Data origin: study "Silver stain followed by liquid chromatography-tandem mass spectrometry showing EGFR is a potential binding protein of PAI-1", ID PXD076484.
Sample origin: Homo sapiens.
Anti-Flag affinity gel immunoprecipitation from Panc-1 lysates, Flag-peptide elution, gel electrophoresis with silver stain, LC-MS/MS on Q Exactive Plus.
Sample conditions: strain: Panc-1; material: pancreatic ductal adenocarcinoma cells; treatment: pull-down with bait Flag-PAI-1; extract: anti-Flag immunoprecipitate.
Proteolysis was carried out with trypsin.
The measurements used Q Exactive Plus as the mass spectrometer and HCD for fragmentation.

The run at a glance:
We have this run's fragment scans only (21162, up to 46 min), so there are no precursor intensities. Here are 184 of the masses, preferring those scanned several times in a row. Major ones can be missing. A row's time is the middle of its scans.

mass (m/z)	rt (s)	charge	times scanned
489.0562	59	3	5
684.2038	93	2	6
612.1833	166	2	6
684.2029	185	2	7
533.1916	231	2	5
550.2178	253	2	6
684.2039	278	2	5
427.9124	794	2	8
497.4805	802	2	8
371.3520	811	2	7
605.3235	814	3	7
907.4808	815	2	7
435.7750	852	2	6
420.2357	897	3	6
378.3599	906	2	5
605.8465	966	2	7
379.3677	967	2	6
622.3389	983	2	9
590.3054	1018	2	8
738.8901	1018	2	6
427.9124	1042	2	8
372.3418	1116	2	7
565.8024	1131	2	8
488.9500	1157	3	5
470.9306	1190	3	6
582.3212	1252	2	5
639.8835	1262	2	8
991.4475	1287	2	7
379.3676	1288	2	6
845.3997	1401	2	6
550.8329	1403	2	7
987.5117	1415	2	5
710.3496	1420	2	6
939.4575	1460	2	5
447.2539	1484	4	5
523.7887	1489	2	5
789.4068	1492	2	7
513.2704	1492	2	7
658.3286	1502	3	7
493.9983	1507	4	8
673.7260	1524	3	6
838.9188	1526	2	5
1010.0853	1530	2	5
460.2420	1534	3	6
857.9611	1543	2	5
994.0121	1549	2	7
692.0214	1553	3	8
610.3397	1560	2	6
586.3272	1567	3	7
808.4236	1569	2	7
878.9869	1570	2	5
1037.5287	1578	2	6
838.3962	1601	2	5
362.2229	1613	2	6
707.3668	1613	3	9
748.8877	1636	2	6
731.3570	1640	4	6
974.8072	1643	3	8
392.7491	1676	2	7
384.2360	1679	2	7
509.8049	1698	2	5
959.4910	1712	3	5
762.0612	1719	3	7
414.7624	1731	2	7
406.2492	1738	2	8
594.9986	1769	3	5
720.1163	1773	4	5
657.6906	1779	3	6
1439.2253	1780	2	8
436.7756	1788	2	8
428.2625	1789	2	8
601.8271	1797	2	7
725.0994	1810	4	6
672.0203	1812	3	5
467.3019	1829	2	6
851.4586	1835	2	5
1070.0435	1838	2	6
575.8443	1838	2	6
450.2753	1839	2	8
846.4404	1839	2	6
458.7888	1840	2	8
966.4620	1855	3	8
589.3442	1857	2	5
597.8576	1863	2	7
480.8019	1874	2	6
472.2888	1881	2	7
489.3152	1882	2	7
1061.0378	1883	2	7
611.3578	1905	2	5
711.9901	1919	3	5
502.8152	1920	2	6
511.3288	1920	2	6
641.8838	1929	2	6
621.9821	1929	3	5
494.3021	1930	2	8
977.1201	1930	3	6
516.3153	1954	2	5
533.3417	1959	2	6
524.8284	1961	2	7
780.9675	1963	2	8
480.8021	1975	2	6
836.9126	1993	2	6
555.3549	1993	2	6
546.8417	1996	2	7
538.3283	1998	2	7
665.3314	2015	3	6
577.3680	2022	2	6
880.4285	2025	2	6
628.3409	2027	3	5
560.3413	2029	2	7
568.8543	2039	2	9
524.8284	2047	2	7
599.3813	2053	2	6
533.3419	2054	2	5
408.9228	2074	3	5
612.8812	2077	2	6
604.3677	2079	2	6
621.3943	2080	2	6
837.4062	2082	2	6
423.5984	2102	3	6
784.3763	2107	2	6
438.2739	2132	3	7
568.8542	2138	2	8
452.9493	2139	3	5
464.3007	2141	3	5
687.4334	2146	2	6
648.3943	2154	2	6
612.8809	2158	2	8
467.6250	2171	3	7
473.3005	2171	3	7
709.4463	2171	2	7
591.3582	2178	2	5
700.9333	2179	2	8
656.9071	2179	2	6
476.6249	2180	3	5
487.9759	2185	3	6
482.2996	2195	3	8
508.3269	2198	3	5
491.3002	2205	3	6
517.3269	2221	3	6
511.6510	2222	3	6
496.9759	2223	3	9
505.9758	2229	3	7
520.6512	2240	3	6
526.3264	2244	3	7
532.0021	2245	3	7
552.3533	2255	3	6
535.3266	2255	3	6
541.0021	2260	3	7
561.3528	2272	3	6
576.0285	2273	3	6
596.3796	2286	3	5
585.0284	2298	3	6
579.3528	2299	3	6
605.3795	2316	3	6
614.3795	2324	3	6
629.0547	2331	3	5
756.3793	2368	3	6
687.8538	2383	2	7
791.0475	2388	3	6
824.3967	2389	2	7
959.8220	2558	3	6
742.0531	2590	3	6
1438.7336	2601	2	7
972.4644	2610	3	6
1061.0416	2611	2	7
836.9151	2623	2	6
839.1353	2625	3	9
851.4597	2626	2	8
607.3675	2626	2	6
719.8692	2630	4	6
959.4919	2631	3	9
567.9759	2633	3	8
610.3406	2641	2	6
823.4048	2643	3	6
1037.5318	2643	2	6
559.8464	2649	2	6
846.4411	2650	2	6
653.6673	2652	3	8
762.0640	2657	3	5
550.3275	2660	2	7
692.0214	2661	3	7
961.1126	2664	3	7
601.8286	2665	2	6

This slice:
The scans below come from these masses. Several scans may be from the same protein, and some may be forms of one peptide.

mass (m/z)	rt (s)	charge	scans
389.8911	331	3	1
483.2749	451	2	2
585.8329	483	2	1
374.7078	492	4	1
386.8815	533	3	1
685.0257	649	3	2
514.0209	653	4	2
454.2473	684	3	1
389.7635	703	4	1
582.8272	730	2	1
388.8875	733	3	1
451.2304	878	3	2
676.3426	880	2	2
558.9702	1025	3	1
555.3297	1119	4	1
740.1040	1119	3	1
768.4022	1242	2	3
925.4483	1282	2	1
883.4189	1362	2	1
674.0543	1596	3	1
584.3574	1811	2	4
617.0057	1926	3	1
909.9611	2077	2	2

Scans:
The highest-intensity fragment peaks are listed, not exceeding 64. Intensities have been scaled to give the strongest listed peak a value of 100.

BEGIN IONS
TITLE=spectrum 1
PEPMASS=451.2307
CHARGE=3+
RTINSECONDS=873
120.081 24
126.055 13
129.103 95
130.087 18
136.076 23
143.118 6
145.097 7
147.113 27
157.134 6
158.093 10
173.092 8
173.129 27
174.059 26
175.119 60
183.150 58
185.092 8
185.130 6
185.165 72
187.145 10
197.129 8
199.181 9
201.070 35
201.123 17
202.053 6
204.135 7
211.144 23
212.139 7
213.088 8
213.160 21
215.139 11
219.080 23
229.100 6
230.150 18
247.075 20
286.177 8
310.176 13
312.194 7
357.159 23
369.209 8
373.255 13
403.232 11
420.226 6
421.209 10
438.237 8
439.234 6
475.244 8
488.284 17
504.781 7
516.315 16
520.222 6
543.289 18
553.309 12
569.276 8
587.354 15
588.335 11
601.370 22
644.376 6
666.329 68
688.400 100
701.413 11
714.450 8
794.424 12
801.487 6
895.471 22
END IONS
Hits:
- MDPLTKPMQYK [99%]
Source protein: Ubiquitin carboxyl-terminal hydrolase 15 (USP15, Q9Y4E8)
Peak assignments:
147.113  y1
310.176  y2
438.237  y3
569.276  y4
666.329  y5
794.424  y6
895.471  y7
504.781  y8^2
553.309  y9^2
369.209  y9^3
247.075  b2
129.103  y1-H2O
130.087  y1-NH3
420.226  y3-H2O
421.209  y3-NH3
439.234  y7-H2O^2
219.080  a2
312.194  internal PLT
357.159  internal PMQ
520.222  internal PMQY
136.076  imm Y
Likely interfering peptide: NKTGAAPIIDVVR, 3+, precursor 451.93. Ions: y1 175.119, y3 373.255, y4 488.284, b6 543.289, y5 601.370, y6 714.450

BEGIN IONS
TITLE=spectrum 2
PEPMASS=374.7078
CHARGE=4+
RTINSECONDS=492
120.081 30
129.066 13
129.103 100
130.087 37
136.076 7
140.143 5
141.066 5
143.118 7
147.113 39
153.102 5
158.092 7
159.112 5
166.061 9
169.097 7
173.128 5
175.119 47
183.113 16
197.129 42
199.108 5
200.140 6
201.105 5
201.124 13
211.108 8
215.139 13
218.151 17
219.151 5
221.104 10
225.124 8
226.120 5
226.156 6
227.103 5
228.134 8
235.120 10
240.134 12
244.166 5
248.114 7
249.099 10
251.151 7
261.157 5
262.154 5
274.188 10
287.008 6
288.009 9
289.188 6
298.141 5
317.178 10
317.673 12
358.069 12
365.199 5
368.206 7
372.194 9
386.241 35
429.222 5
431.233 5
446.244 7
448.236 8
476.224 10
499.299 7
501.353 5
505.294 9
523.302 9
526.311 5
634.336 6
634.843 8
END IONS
Hits:
- VGAGSRPKPEAPMAK [90%]
Source protein: MICAL-like protein 2 (MICALL2, Q8IY33)
Peak assignments:
147.113  y1
218.151  y2
446.244  y4
634.843  y12^2
228.134  b3
130.087  y1-NH3
201.124  y2-NH3
429.222  y4-NH3
129.103  a2
200.140  a3
298.141  internal PEA

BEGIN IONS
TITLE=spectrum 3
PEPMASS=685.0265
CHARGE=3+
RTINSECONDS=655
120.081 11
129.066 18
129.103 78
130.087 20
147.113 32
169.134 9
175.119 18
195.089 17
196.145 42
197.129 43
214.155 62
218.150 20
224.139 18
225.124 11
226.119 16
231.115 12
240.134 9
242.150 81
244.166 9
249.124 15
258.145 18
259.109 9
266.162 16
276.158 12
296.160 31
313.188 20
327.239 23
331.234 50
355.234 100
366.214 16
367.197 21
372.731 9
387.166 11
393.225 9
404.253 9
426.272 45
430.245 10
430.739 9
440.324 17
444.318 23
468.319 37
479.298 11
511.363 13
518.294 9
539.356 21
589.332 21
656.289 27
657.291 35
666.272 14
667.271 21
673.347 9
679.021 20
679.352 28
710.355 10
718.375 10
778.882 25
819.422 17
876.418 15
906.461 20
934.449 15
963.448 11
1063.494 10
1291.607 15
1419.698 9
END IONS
Hits:
- QIAAIHKDLEDTEANKEK [99%]
Source protein: Structural maintenance of chromosomes protein 3 (SMC3, Q9UQE7)
Peak assignments:
147.113  y1
276.158  y2
404.253  y3
518.294  y4
589.332  y5
718.375  y6
819.422  y7
934.449  y8
1063.494  y9
1291.607  y11
1419.698  y12
710.355  y12^2
778.882  y13^2
906.461  y16^2
242.150  b2
313.188  b3
129.103  y1-H2O
130.087  y1-NH3
258.145  y2-H2O
224.139  b2-H2O
225.124  b2-NH3
296.160  b3-NH3
366.214  b4-H2O
367.197  b4-NH3
479.298  b5-H2O
372.731  b7-H2O^2
430.245  b8-H2O^2
430.739  b8-NH3^2
214.155  a2
679.021  precursor-H2O^3
679.352  precursor-NH3^3
266.162  internal HK
393.225  internal AAIH

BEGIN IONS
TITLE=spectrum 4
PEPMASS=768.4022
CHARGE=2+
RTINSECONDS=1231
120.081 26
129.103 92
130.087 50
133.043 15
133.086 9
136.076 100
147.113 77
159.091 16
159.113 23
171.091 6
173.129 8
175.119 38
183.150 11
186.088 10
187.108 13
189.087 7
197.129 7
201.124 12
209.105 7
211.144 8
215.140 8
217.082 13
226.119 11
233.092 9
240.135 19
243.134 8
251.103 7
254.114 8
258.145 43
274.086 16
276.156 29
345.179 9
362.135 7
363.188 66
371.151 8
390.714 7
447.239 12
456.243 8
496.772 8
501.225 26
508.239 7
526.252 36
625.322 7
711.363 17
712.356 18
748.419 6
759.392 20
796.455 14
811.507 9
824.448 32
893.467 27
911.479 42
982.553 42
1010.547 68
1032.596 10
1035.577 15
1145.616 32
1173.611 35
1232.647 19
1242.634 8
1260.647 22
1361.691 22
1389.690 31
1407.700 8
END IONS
Hits:
- [Acetyl]-AC[Carbamidomethyl]ARPLISVYSEK [99%]
Source protein: Large ribosomal subunit protein uL4 (RPL4, P36578)
Peak assignments:
147.113  y1
276.156  y2
363.188  y3
526.252  y4
625.322  y5
712.356  y6
1035.577  y9
274.086  b2
501.225  b4
711.363  b6
824.448  b7
911.479  b8
456.243  b8^2
1010.547  b9
1173.611  b10
1260.647  b11
1389.690  b12
129.103  y1-H2O
130.087  y1-NH3
258.145  y2-H2O
345.179  y3-H2O
508.239  y4-H2O
893.467  b8-H2O
447.239  b8-H2O^2
496.772  b9-H2O^2
1242.634  b11-H2O
796.455  a7
982.553  a9
1145.616  a10
1232.647  a11
1361.691  a12
759.392  precursor-H2O^2
159.113  internal SV-CO
173.129  internal IS-CO
183.150  internal PL-CO
187.108  internal SV
189.087  internal SE-CO
201.124  internal IS
211.144  internal PL
217.082  internal SE
233.092  internal YS-H2O
251.103  internal YS
133.043  imm C(cam)
136.076  imm Y

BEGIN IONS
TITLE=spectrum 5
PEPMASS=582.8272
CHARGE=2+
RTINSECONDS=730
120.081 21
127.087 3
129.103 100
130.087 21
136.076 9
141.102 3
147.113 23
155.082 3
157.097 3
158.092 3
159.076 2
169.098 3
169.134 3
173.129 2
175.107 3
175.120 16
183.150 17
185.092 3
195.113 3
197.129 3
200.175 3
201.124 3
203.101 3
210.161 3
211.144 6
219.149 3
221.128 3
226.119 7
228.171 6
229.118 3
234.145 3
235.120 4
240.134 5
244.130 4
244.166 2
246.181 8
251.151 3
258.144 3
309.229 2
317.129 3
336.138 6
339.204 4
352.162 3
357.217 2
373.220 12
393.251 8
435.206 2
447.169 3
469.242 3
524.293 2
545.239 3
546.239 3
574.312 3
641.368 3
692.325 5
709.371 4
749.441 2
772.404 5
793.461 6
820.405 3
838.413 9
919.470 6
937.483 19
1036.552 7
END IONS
Hits:
- KVVEQGMFVK [99%]
Source protein: Ubiquitin carboxyl-terminal hydrolase 15 (USP15, Q9Y4E8)
Peak assignments:
147.113  y1
246.181  y2
393.251  y3
524.293  y4
709.371  y6
838.413  y7
937.483  y8
469.242  y8^2
1036.552  y9
228.171  b2
641.368  b6
772.404  b7
919.470  b8
129.103  y1-H2O
130.087  y1-NH3
820.405  y7-H2O
210.161  b2-H2O
211.144  b2-NH3
309.229  b3-H2O
200.175  a2
574.312  precursor-NH3^2
317.129  internal QGM
336.138  internal GMF
435.206  internal GMFV
120.081  imm F

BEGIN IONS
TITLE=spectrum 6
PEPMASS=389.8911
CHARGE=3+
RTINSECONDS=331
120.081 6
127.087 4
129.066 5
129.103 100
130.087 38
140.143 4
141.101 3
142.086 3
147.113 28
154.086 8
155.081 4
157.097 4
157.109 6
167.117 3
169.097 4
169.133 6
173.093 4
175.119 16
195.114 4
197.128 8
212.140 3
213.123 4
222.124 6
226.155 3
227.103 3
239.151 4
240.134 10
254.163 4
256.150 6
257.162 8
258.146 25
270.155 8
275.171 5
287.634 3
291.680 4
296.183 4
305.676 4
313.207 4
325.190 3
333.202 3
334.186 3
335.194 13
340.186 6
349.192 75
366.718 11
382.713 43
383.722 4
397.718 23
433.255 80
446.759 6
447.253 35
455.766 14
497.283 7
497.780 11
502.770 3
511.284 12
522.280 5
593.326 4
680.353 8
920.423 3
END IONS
Hits:
- RRPEASPVQK [99%]
Source protein: MAP7 domain-containing protein 1 (MAP7D1, Q3KQU3)
Peak assignments:
147.113  y1
275.171  y2
313.207  b2
157.109  b2^2
270.155  b4^2
305.676  b5^2
349.192  b6^2
397.718  b7^2
447.253  b8^2
511.284  b9^2
129.103  y1-H2O
130.087  y1-NH3
257.162  y2-H2O
258.146  y2-NH3
497.283  y9-H2O^2
296.183  b2-NH3
522.280  b4-NH3
680.353  b6-NH3
340.186  b6-H2O^2
502.770  b9-NH3^2
169.133  internal PV-CO
197.128  internal PV
227.103  internal PE
254.163  internal RP
325.190  internal PVQ

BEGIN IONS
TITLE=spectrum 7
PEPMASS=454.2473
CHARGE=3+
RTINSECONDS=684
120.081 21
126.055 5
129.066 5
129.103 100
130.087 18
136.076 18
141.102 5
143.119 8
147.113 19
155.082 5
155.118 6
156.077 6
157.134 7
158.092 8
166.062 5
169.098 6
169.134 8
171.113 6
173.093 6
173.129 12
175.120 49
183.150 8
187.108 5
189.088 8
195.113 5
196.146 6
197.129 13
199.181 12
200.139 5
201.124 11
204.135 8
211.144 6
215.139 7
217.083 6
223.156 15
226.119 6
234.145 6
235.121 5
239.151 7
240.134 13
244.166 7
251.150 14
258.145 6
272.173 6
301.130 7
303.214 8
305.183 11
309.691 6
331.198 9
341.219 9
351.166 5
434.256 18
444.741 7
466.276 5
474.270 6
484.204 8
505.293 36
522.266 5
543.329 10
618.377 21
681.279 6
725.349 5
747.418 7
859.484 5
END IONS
Hits:
- QKEDLELAMKR [99%]
Source protein: Serine/threonine-protein kinase 10 (STK10, O94804)
Peak assignments:
175.120  y1
303.214  y2
434.256  y3
505.293  y4
618.377  y5
309.691  y5^2
747.418  y6
158.092  y1-NH3
239.151  b2-H2O
240.134  b2-NH3
484.204  b4-NH3
725.349  b6-H2O

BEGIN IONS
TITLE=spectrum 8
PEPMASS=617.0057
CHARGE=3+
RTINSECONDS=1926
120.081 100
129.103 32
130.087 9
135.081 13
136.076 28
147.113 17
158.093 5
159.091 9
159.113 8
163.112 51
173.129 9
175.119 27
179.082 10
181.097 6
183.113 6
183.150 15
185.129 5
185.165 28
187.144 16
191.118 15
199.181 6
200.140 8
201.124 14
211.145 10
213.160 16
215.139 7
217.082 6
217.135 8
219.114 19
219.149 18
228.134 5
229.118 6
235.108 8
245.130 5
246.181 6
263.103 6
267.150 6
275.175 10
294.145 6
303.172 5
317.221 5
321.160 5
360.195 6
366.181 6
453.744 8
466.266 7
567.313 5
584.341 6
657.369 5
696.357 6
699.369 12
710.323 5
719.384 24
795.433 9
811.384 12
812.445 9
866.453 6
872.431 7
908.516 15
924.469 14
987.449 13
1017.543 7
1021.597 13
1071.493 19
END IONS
Hits:
- DLKLDNLLLDTEGYVK [99%]
Source protein: Serine/threonine-protein kinase N1 (PKN1, Q16512)
Peak assignments:
147.113  y1
246.181  y2
466.266  y4
696.357  y6
811.384  y7
924.469  y8
229.118  b2
699.369  b6
812.445  b7
129.103  y1-H2O
130.087  y1-NH3
567.313  b5-H2O
795.433  b7-NH3
908.516  b8-NH3
1021.597  b9-NH3
201.124  a2
136.076  imm Y

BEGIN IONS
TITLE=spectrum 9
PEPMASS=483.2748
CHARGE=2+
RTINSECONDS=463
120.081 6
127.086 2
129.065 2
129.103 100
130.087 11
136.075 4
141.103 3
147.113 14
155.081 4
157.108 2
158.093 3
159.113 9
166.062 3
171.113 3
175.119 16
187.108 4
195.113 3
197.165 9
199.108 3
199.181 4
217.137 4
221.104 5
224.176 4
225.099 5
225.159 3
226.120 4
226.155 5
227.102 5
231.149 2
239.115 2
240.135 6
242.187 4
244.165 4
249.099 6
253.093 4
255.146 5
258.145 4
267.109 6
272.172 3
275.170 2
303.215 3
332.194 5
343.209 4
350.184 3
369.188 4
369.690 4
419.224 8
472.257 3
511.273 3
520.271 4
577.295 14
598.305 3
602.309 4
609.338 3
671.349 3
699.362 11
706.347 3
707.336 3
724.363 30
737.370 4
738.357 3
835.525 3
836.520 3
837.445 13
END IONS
Hits:
- KLFGTSGQK [99%]
Source protein: Epidermal growth factor receptor (EGFR, P00533)
Peak assignments:
147.113  y1
275.170  y2
332.194  y3
419.224  y4
520.271  y5
577.295  y6
724.363  y7
837.445  y8
242.187  b2
129.103  y1-H2O
130.087  y1-NH3
258.145  y2-NH3
706.347  y7-H2O
707.336  y7-NH3
224.176  b2-H2O
225.159  b2-NH3
120.081  imm F

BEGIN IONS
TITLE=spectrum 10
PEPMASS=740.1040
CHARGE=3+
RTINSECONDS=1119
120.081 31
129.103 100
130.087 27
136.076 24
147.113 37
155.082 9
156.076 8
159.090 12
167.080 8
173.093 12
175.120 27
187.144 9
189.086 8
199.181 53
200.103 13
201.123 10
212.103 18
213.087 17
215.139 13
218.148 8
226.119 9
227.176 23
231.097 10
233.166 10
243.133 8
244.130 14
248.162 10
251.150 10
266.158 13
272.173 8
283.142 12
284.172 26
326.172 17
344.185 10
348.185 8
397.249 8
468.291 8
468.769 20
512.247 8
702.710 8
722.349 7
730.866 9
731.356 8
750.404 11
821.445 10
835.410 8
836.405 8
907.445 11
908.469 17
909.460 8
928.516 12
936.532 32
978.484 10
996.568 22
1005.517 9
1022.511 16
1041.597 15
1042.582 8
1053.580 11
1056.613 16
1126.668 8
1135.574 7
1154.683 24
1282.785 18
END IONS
Hits:
- ILSTIDRELLKPNASVALHK [90%]
Source protein: 26S proteasome regulatory subunit 6B (PSMC4, P43686)
Peak assignments:
147.113  y1
284.172  y2
468.291  y4
936.532  y9
468.769  y9^2
996.568  y18^2
227.176  b2
928.516  b8
1041.597  b9
1154.683  b10
1282.785  b11
129.103  y1-H2O
130.087  y1-NH3
199.181  a2
283.142  internal PNA

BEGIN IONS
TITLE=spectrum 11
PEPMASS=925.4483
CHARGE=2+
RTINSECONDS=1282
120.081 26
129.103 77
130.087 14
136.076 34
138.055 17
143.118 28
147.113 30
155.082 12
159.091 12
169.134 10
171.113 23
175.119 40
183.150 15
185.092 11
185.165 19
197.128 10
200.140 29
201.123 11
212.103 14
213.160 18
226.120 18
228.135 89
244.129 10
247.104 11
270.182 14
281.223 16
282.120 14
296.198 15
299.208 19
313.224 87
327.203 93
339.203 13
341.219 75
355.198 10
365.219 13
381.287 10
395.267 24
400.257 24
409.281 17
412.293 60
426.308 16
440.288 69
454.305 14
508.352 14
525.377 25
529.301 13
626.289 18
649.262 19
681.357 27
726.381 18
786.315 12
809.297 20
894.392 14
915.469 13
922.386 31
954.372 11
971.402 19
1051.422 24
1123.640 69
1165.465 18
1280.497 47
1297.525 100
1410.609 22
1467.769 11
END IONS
Hits:
- LGGIVLPNDGQC[Carbamidomethyl]HLENN [99%]
Source protein: Integrin beta-1 (ITGB1, P05556)
Peak assignments:
247.104  y2
626.289  y5
786.315  y6
971.402  y8
1297.525  y11
649.262  y11^2
1410.609  y12
171.113  b2
228.135  b3
341.219  b4
440.288  b5
954.372  y8-NH3
1280.497  y11-NH3
143.118  a2
200.140  a3
313.224  a4
412.293  a5
270.182  internal GIV
327.203  internal GGIV

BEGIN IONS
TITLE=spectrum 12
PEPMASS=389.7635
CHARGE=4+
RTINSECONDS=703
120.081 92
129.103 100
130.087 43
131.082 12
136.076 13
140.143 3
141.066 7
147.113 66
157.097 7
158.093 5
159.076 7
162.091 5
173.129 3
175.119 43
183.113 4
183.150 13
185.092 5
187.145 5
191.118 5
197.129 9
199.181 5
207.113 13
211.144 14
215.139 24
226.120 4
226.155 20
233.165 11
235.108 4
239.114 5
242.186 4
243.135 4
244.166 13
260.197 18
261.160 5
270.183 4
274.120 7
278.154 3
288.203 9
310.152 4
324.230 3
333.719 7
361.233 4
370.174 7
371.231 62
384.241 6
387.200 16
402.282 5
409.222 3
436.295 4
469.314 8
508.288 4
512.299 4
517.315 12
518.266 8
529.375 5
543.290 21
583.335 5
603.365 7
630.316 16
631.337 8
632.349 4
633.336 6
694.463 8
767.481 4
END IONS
Hits:
- SPIIKPLIPKPKPK [90%]
Source protein: WD repeat and HMG-box DNA-binding protein 1 (WDHD1, O75717)
Peak assignments:
147.113  y1
244.166  y2
469.314  y4
694.463  y6
185.092  b2
270.183  b5^2
129.103  y1-H2O
130.087  y1-NH3
226.155  y2-H2O
157.097  a2

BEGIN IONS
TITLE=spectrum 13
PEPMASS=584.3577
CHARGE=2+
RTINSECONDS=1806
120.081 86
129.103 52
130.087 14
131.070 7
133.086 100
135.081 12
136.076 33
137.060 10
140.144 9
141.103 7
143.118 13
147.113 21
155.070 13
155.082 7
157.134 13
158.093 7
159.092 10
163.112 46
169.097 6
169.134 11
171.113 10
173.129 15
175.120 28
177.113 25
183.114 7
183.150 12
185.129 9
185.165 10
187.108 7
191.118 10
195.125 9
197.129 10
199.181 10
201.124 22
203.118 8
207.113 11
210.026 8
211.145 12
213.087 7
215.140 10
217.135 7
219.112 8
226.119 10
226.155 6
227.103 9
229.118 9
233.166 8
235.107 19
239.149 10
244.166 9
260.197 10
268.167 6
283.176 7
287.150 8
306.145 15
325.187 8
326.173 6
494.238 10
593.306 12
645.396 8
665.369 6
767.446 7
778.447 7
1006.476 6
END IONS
Hits: no confident match

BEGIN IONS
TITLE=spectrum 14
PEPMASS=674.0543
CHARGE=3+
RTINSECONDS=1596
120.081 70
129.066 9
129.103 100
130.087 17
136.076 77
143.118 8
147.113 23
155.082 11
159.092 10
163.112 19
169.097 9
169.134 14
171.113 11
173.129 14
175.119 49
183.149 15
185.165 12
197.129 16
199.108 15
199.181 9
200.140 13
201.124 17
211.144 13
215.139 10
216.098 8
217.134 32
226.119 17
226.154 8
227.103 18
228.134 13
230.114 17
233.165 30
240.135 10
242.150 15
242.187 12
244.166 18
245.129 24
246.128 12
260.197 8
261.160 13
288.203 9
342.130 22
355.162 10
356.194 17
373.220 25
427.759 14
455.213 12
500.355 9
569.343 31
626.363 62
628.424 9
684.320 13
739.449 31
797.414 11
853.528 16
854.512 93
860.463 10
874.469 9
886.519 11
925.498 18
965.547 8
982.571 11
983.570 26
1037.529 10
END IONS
Hits:
- LKPEDITQIQPQ[Deamidated]QLVLR [80%]
- LKPEDITQIQPQQ[Deamidated]LVLR [15%]
The doubt is over which residue is modified.
Source protein: Integrin beta-1 (ITGB1, P05556)
Peak assignments, taking the likeliest candidate:
175.119  y1
288.203  y2
500.355  y4
854.512  y7
427.759  y7^2
982.571  y8
242.187  b2
925.498  b8
965.547  y8-NH3

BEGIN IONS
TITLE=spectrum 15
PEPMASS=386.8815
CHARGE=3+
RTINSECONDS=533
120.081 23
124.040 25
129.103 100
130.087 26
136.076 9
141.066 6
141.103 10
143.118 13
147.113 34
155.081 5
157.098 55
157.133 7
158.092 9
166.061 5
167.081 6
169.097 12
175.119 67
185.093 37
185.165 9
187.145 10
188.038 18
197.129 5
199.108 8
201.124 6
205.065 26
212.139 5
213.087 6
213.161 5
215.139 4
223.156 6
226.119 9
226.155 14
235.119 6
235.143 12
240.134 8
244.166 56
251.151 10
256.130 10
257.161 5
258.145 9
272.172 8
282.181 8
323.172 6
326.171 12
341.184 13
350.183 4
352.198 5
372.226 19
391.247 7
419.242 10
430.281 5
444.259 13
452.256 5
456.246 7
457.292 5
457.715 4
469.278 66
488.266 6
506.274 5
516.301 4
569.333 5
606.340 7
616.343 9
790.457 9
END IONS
Hits:
- SPSPALHPPQK [99%]
Source protein: 3'-5' RNA helicase YTHDC2 (YTHDC2, Q9H6S0)
Peak assignments:
147.113  y1
372.226  y3
469.278  y4
235.143  y4^2
606.340  y5
790.457  y7
444.259  y8^2
185.093  b2
129.103  y1-H2O
130.087  y1-NH3
257.161  y2-H2O
258.145  y2-NH3
452.256  y4-NH3
167.081  b2-H2O
157.098  a2
256.130  internal SPA
282.181  internal PAL
323.172  internal PPQ
419.242  internal PALH

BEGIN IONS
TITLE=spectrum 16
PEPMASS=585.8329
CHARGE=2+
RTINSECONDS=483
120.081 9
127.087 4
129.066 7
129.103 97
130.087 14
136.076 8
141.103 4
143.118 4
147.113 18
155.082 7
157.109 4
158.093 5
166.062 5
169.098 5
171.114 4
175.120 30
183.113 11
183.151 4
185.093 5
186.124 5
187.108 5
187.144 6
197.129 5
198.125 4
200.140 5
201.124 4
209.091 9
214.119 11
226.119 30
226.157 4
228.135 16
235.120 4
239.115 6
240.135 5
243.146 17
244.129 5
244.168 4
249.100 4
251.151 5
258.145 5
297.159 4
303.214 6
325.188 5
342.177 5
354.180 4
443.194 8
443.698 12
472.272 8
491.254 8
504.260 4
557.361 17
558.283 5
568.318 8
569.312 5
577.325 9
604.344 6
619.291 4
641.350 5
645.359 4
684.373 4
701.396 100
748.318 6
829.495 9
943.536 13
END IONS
Hits:
- GAVNKPLSATGR [99%]
Source protein: Sister chromatid cohesion protein PDS5 homolog A (PDS5A, Q29RF7)
Peak assignments:
175.120  y1
491.254  y5
604.344  y6
701.396  y7
829.495  y8
943.536  y9
472.272  y9^2
129.066  b2
228.135  b3
342.177  b4
157.109  y1-H2O
158.093  y1-NH3
684.373  y7-NH3
200.140  a3
577.325  precursor-NH3^2

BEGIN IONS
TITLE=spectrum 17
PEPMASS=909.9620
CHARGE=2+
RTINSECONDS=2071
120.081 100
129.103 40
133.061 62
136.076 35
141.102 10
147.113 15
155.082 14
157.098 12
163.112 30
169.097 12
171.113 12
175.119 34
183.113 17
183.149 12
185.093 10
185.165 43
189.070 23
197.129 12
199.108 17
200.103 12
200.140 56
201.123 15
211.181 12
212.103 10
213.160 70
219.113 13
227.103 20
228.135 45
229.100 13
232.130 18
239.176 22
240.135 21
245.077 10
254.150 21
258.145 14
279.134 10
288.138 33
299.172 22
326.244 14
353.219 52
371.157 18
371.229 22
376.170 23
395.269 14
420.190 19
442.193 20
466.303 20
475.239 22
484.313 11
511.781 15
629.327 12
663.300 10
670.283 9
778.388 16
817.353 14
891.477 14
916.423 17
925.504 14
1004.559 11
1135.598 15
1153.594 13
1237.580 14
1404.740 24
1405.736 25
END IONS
Hits:
- VIISAPSADAPMFVMGVN [90%]
Source protein: Glyceraldehyde-3-phosphate dehydrogenase (GAPDH, P04406)
Peak assignments:
133.061  y1
232.130  y2
420.190  y4
213.160  b2
326.244  b3
484.313  b5
925.504  b10
1153.594  b12
395.269  b4-H2O
466.303  b5-H2O
185.165  a2
288.138  internal VMG
371.157  internal PSAD
376.170  internal PMF
442.193  internal PSADA
475.239  internal PMFV
663.300  internal PMFVMG
120.081  imm F

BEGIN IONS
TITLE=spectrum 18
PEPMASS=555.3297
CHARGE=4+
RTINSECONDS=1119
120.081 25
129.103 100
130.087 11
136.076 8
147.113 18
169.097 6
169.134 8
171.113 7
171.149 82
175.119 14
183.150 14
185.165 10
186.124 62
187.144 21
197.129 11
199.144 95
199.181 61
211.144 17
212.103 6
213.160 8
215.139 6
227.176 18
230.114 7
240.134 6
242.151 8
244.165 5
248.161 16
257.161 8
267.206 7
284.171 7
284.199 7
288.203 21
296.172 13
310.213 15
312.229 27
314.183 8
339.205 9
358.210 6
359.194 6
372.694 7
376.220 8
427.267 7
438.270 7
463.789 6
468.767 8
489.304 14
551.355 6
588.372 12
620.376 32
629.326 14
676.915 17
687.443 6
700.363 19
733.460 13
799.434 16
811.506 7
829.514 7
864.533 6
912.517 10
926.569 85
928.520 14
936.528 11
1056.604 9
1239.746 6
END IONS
Same neutral mass as scan 10, at another charge and at about the same time. The peaks in common include scan 10's b2, b8, y1, y2, y9 and y9^2.
Hits:
- ILSTIDRELLKPNASVALHK [90%]
Source protein: 26S proteasome regulatory subunit 6B (PSMC4, P43686)
Peak assignments:
147.113  y1
284.171  y2
936.528  y9
468.767  y9^2
227.176  b2
928.520  b8
129.103  y1-H2O
130.087  y1-NH3
199.181  a2
Likely interfering peptide: VPLVAPEDLR, 2+, precursor 554.82. Ions: y1 175.119, b2 197.129, y2 288.203, b3 310.213, y5 629.326, y6 700.363, y7 799.434, y8 912.517

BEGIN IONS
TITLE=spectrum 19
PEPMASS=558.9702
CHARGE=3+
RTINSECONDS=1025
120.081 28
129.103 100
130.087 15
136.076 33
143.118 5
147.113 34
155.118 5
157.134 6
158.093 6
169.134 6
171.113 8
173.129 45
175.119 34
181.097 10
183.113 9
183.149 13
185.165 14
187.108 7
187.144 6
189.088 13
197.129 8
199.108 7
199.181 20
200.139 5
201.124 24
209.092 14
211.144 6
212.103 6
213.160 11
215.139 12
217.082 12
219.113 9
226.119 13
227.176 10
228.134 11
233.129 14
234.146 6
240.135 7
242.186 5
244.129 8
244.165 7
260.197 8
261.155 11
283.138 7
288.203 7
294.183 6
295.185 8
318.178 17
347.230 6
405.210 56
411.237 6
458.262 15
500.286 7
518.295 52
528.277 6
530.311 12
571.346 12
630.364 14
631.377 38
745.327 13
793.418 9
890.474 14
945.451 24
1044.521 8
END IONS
Hits:
- SLKEISDGDVIISGNK [99%]
Source protein: Epidermal growth factor receptor (EGFR, P00533)
Peak assignments:
147.113  y1
261.155  y2
318.178  y3
405.210  y4
518.295  y5
631.377  y6
201.124  b2
458.262  b4
571.346  b5
945.451  b9
1044.521  b10
129.103  y1-H2O
130.087  y1-NH3
244.129  y2-NH3
500.286  y5-H2O
183.113  b2-H2O
173.129  a2

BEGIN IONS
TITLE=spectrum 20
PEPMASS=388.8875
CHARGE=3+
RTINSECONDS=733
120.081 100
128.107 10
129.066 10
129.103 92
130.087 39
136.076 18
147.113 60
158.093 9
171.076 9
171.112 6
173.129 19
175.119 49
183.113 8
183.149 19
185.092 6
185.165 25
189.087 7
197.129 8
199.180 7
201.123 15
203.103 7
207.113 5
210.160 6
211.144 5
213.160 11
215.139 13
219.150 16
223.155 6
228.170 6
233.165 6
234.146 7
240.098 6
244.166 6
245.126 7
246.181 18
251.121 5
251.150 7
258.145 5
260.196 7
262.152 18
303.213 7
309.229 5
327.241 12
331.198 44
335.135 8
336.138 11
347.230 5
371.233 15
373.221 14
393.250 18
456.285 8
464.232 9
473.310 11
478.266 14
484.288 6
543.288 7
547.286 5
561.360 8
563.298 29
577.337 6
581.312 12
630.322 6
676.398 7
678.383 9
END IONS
The same neutral mass as scan 5, at another charge and at about the same time. The peaks in common include that scan's b2, y1, y2 and y3.
Hits:
- KVVEQGMFVK [99%]
Source protein: Ubiquitin carboxyl-terminal hydrolase 15 (USP15, Q9Y4E8)
Peak assignments:
147.113  y1
246.181  y2
393.250  y3
197.129  y3^2
581.312  y5
228.170  b2
327.241  b3
456.285  b4
129.103  y1-H2O
130.087  y1-NH3
210.160  b2-H2O
211.144  b2-NH3
309.229  b3-H2O
336.138  internal GMF
120.081  imm F

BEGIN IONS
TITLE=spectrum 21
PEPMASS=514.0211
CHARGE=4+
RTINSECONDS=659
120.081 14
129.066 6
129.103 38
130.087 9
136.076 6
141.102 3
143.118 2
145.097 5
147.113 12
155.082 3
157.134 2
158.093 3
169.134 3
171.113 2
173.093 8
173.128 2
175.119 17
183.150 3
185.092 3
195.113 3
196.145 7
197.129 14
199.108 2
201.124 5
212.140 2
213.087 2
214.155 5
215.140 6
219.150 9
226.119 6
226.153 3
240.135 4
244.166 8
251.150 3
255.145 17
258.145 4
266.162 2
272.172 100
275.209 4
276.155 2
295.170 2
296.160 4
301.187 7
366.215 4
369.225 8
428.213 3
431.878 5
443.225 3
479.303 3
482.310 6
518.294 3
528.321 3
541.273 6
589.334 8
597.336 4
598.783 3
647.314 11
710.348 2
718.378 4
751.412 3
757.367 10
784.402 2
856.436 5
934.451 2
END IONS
Same neutral mass as scan 3, in a different charge state and at about the same time. Shared peaks include scan 3's y1, y2, y4, y5, y6, y8 and y12^2.
Hits:
- QIAAIHKDLEDTEANKEK [90%]
Source protein: Structural maintenance of chromosomes protein 3 (SMC3, Q9UQE7)
Peak assignments:
147.113  y1
276.155  y2
518.294  y4
589.334  y5
295.170  y5^2
718.378  y6
934.451  y8
710.348  y12^2
129.103  y1-H2O
130.087  y1-NH3
258.145  y2-H2O
296.160  b3-NH3
366.215  b4-H2O
479.303  b5-H2O
214.155  a2
Likely interfering peptide: TAVC[Carbamidomethyl]DIPPR, 2+, precursor 514.76. Ions: b2 173.093, y1 175.119, y2 272.172, y3 369.225, y4 482.310, y5 597.336, y6 757.367, y7 856.436

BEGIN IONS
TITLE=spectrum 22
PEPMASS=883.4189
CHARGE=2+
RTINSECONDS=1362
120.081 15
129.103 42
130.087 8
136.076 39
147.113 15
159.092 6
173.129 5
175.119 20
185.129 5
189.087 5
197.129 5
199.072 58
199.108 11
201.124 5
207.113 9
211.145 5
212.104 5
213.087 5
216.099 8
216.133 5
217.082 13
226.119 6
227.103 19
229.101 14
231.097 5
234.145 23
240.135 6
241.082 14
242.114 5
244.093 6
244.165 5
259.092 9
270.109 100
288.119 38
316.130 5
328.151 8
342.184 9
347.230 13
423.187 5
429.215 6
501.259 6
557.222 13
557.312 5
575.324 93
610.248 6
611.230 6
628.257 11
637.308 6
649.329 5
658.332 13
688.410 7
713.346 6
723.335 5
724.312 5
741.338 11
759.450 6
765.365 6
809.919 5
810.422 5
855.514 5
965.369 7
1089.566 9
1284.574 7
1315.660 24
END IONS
Hits:
- DTAYPETNDAIPMISK [99%]
Source protein: Structural maintenance of chromosomes protein 3 (SMC3, Q9UQE7)
Peak assignments:
147.113  y1
234.145  y2
347.230  y3
575.324  y5
688.410  y6
759.450  y7
1089.566  y10
1315.660  y12
658.332  y12^2
217.082  b2
288.119  b3
129.103  y1-H2O
130.087  y1-NH3
216.133  y2-H2O
557.312  y5-H2O
649.329  y12-H2O^2
199.072  b2-H2O
270.109  b3-H2O
189.087  a2
173.129  internal IS-CO
185.129  internal AI
199.108  internal PE-CO
201.124  internal IS
211.145  internal IP
213.087  internal ET-H2O
216.099  internal TN
227.103  internal PE
229.101  internal PM
231.097  internal ET
328.151  internal PET
342.184  internal IPM
429.215  internal PMIS
557.222  internal PETND
628.257  internal PETNDA
136.076  imm Y

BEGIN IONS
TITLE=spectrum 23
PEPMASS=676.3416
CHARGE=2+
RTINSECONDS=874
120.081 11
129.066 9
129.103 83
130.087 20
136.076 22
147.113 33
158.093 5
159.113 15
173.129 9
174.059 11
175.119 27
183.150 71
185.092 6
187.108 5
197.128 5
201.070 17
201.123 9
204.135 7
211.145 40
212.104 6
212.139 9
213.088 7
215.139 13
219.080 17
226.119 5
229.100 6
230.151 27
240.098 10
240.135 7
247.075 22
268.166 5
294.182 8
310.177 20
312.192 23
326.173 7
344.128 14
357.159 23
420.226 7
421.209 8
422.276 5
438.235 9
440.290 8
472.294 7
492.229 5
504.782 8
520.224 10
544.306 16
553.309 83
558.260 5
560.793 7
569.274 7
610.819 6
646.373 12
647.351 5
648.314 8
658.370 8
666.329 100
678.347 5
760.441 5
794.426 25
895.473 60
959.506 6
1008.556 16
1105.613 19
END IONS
The same neutral mass as scan 1, in a different charge state and at about the same time. Recurring here: that scan's y2, y3, y4, y5, y6, y7, y8^2 and y9^2.
Hits:
- MDPLTKPMQYK [99%]
Source protein: Ubiquitin carboxyl-terminal hydrolase 15 (USP15, Q9Y4E8)
Peak assignments:
147.113  y1
310.177  y2
438.235  y3
569.274  y4
666.329  y5
794.426  y6
895.473  y7
1008.556  y8
504.782  y8^2
1105.613  y9
553.309  y9^2
610.819  y10^2
247.075  b2
344.128  b3
558.260  b5
129.103  y1-H2O
130.087  y1-NH3
420.226  y3-H2O
421.209  y3-NH3
544.306  y9-H2O^2
219.080  a2
183.150  internal PL-CO
185.092  internal DP-CO
197.128  internal LT-H2O
211.145  internal PL
212.139  internal TK-H2O
213.088  internal DP
215.139  internal LT
229.100  internal PM
230.151  internal TK
294.182  internal PLT-H2O
312.192  internal PLT
326.173  internal DPL
357.159  internal PMQ
440.290  internal PLTK
520.224  internal PMQY
136.076  imm Y

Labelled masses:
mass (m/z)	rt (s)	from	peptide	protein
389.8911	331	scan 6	RRPEASPVQK	MAP7D1
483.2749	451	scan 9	KLFGTSGQK	EGFR
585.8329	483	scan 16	GAVNKPLSATGR	PDS5A
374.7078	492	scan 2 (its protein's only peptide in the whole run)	VGAGSRPKPEAPMAK	MICALL2 (rests on one peptide)
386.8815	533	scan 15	SPSPALHPPQK	YTHDC2
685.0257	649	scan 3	QIAAIHKDLEDTEANKEK	SMC3
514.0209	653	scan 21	QIAAIHKDLEDTEANKEK	SMC3
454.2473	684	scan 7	QKEDLELAMKR	STK10
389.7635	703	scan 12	SPIIKPLIPKPKPK	WDHD1
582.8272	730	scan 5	KVVEQGMFVK	USP15
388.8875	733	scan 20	KVVEQGMFVK	USP15
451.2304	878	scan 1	MDPLTKPMQYK	USP15
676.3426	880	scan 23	MDPLTKPMQYK	USP15
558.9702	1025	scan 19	SLKEISDGDVIISGNK	EGFR
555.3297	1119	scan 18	ILSTIDRELLKPNASVALHK	PSMC4
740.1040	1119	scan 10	ILSTIDRELLKPNASVALHK	PSMC4
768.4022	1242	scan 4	[Acetyl]-AC[Carbamidomethyl]ARPLISVYSEK	RPL4
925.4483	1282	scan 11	LGGIVLPNDGQC[Carbamidomethyl]HLENN	ITGB1
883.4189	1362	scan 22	DTAYPETNDAIPMISK	SMC3
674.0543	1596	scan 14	LKPEDITQIQPQ[Deamidated]QLVLR (site uncertain)	ITGB1
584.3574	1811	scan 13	no label	-
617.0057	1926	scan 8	DLKLDNLLLDTEGYVK	PKN1
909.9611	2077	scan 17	VIISAPSADAPMFVMGVN	GAPDH

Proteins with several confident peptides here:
- Scans 1, 5, 20 and 23: 2 peptides of Ubiquitin carboxyl-terminal hydrolase 15 (USP15, Q9Y4E8). These scans cover residues 116-125 and 483-493 of its 981 residues.
- Scans 3, 21 and 22: 2 peptides of Structural maintenance of chromosomes protein 3 (SMC3, Q9UQE7). These scans cover residues 412-429 and 597-612 of its 1217 residues.
- Scans 9 and 19: 2 peptides of Epidermal growth factor receptor (EGFR, P00533). These scans cover residues 452-467 and 479-487 of its 1210 residues.
- Scans 11 and 14: 2 peptides of Integrin beta-1 (ITGB1, P05556). These scans cover residues 106-122 and 290-306 of its 798 residues.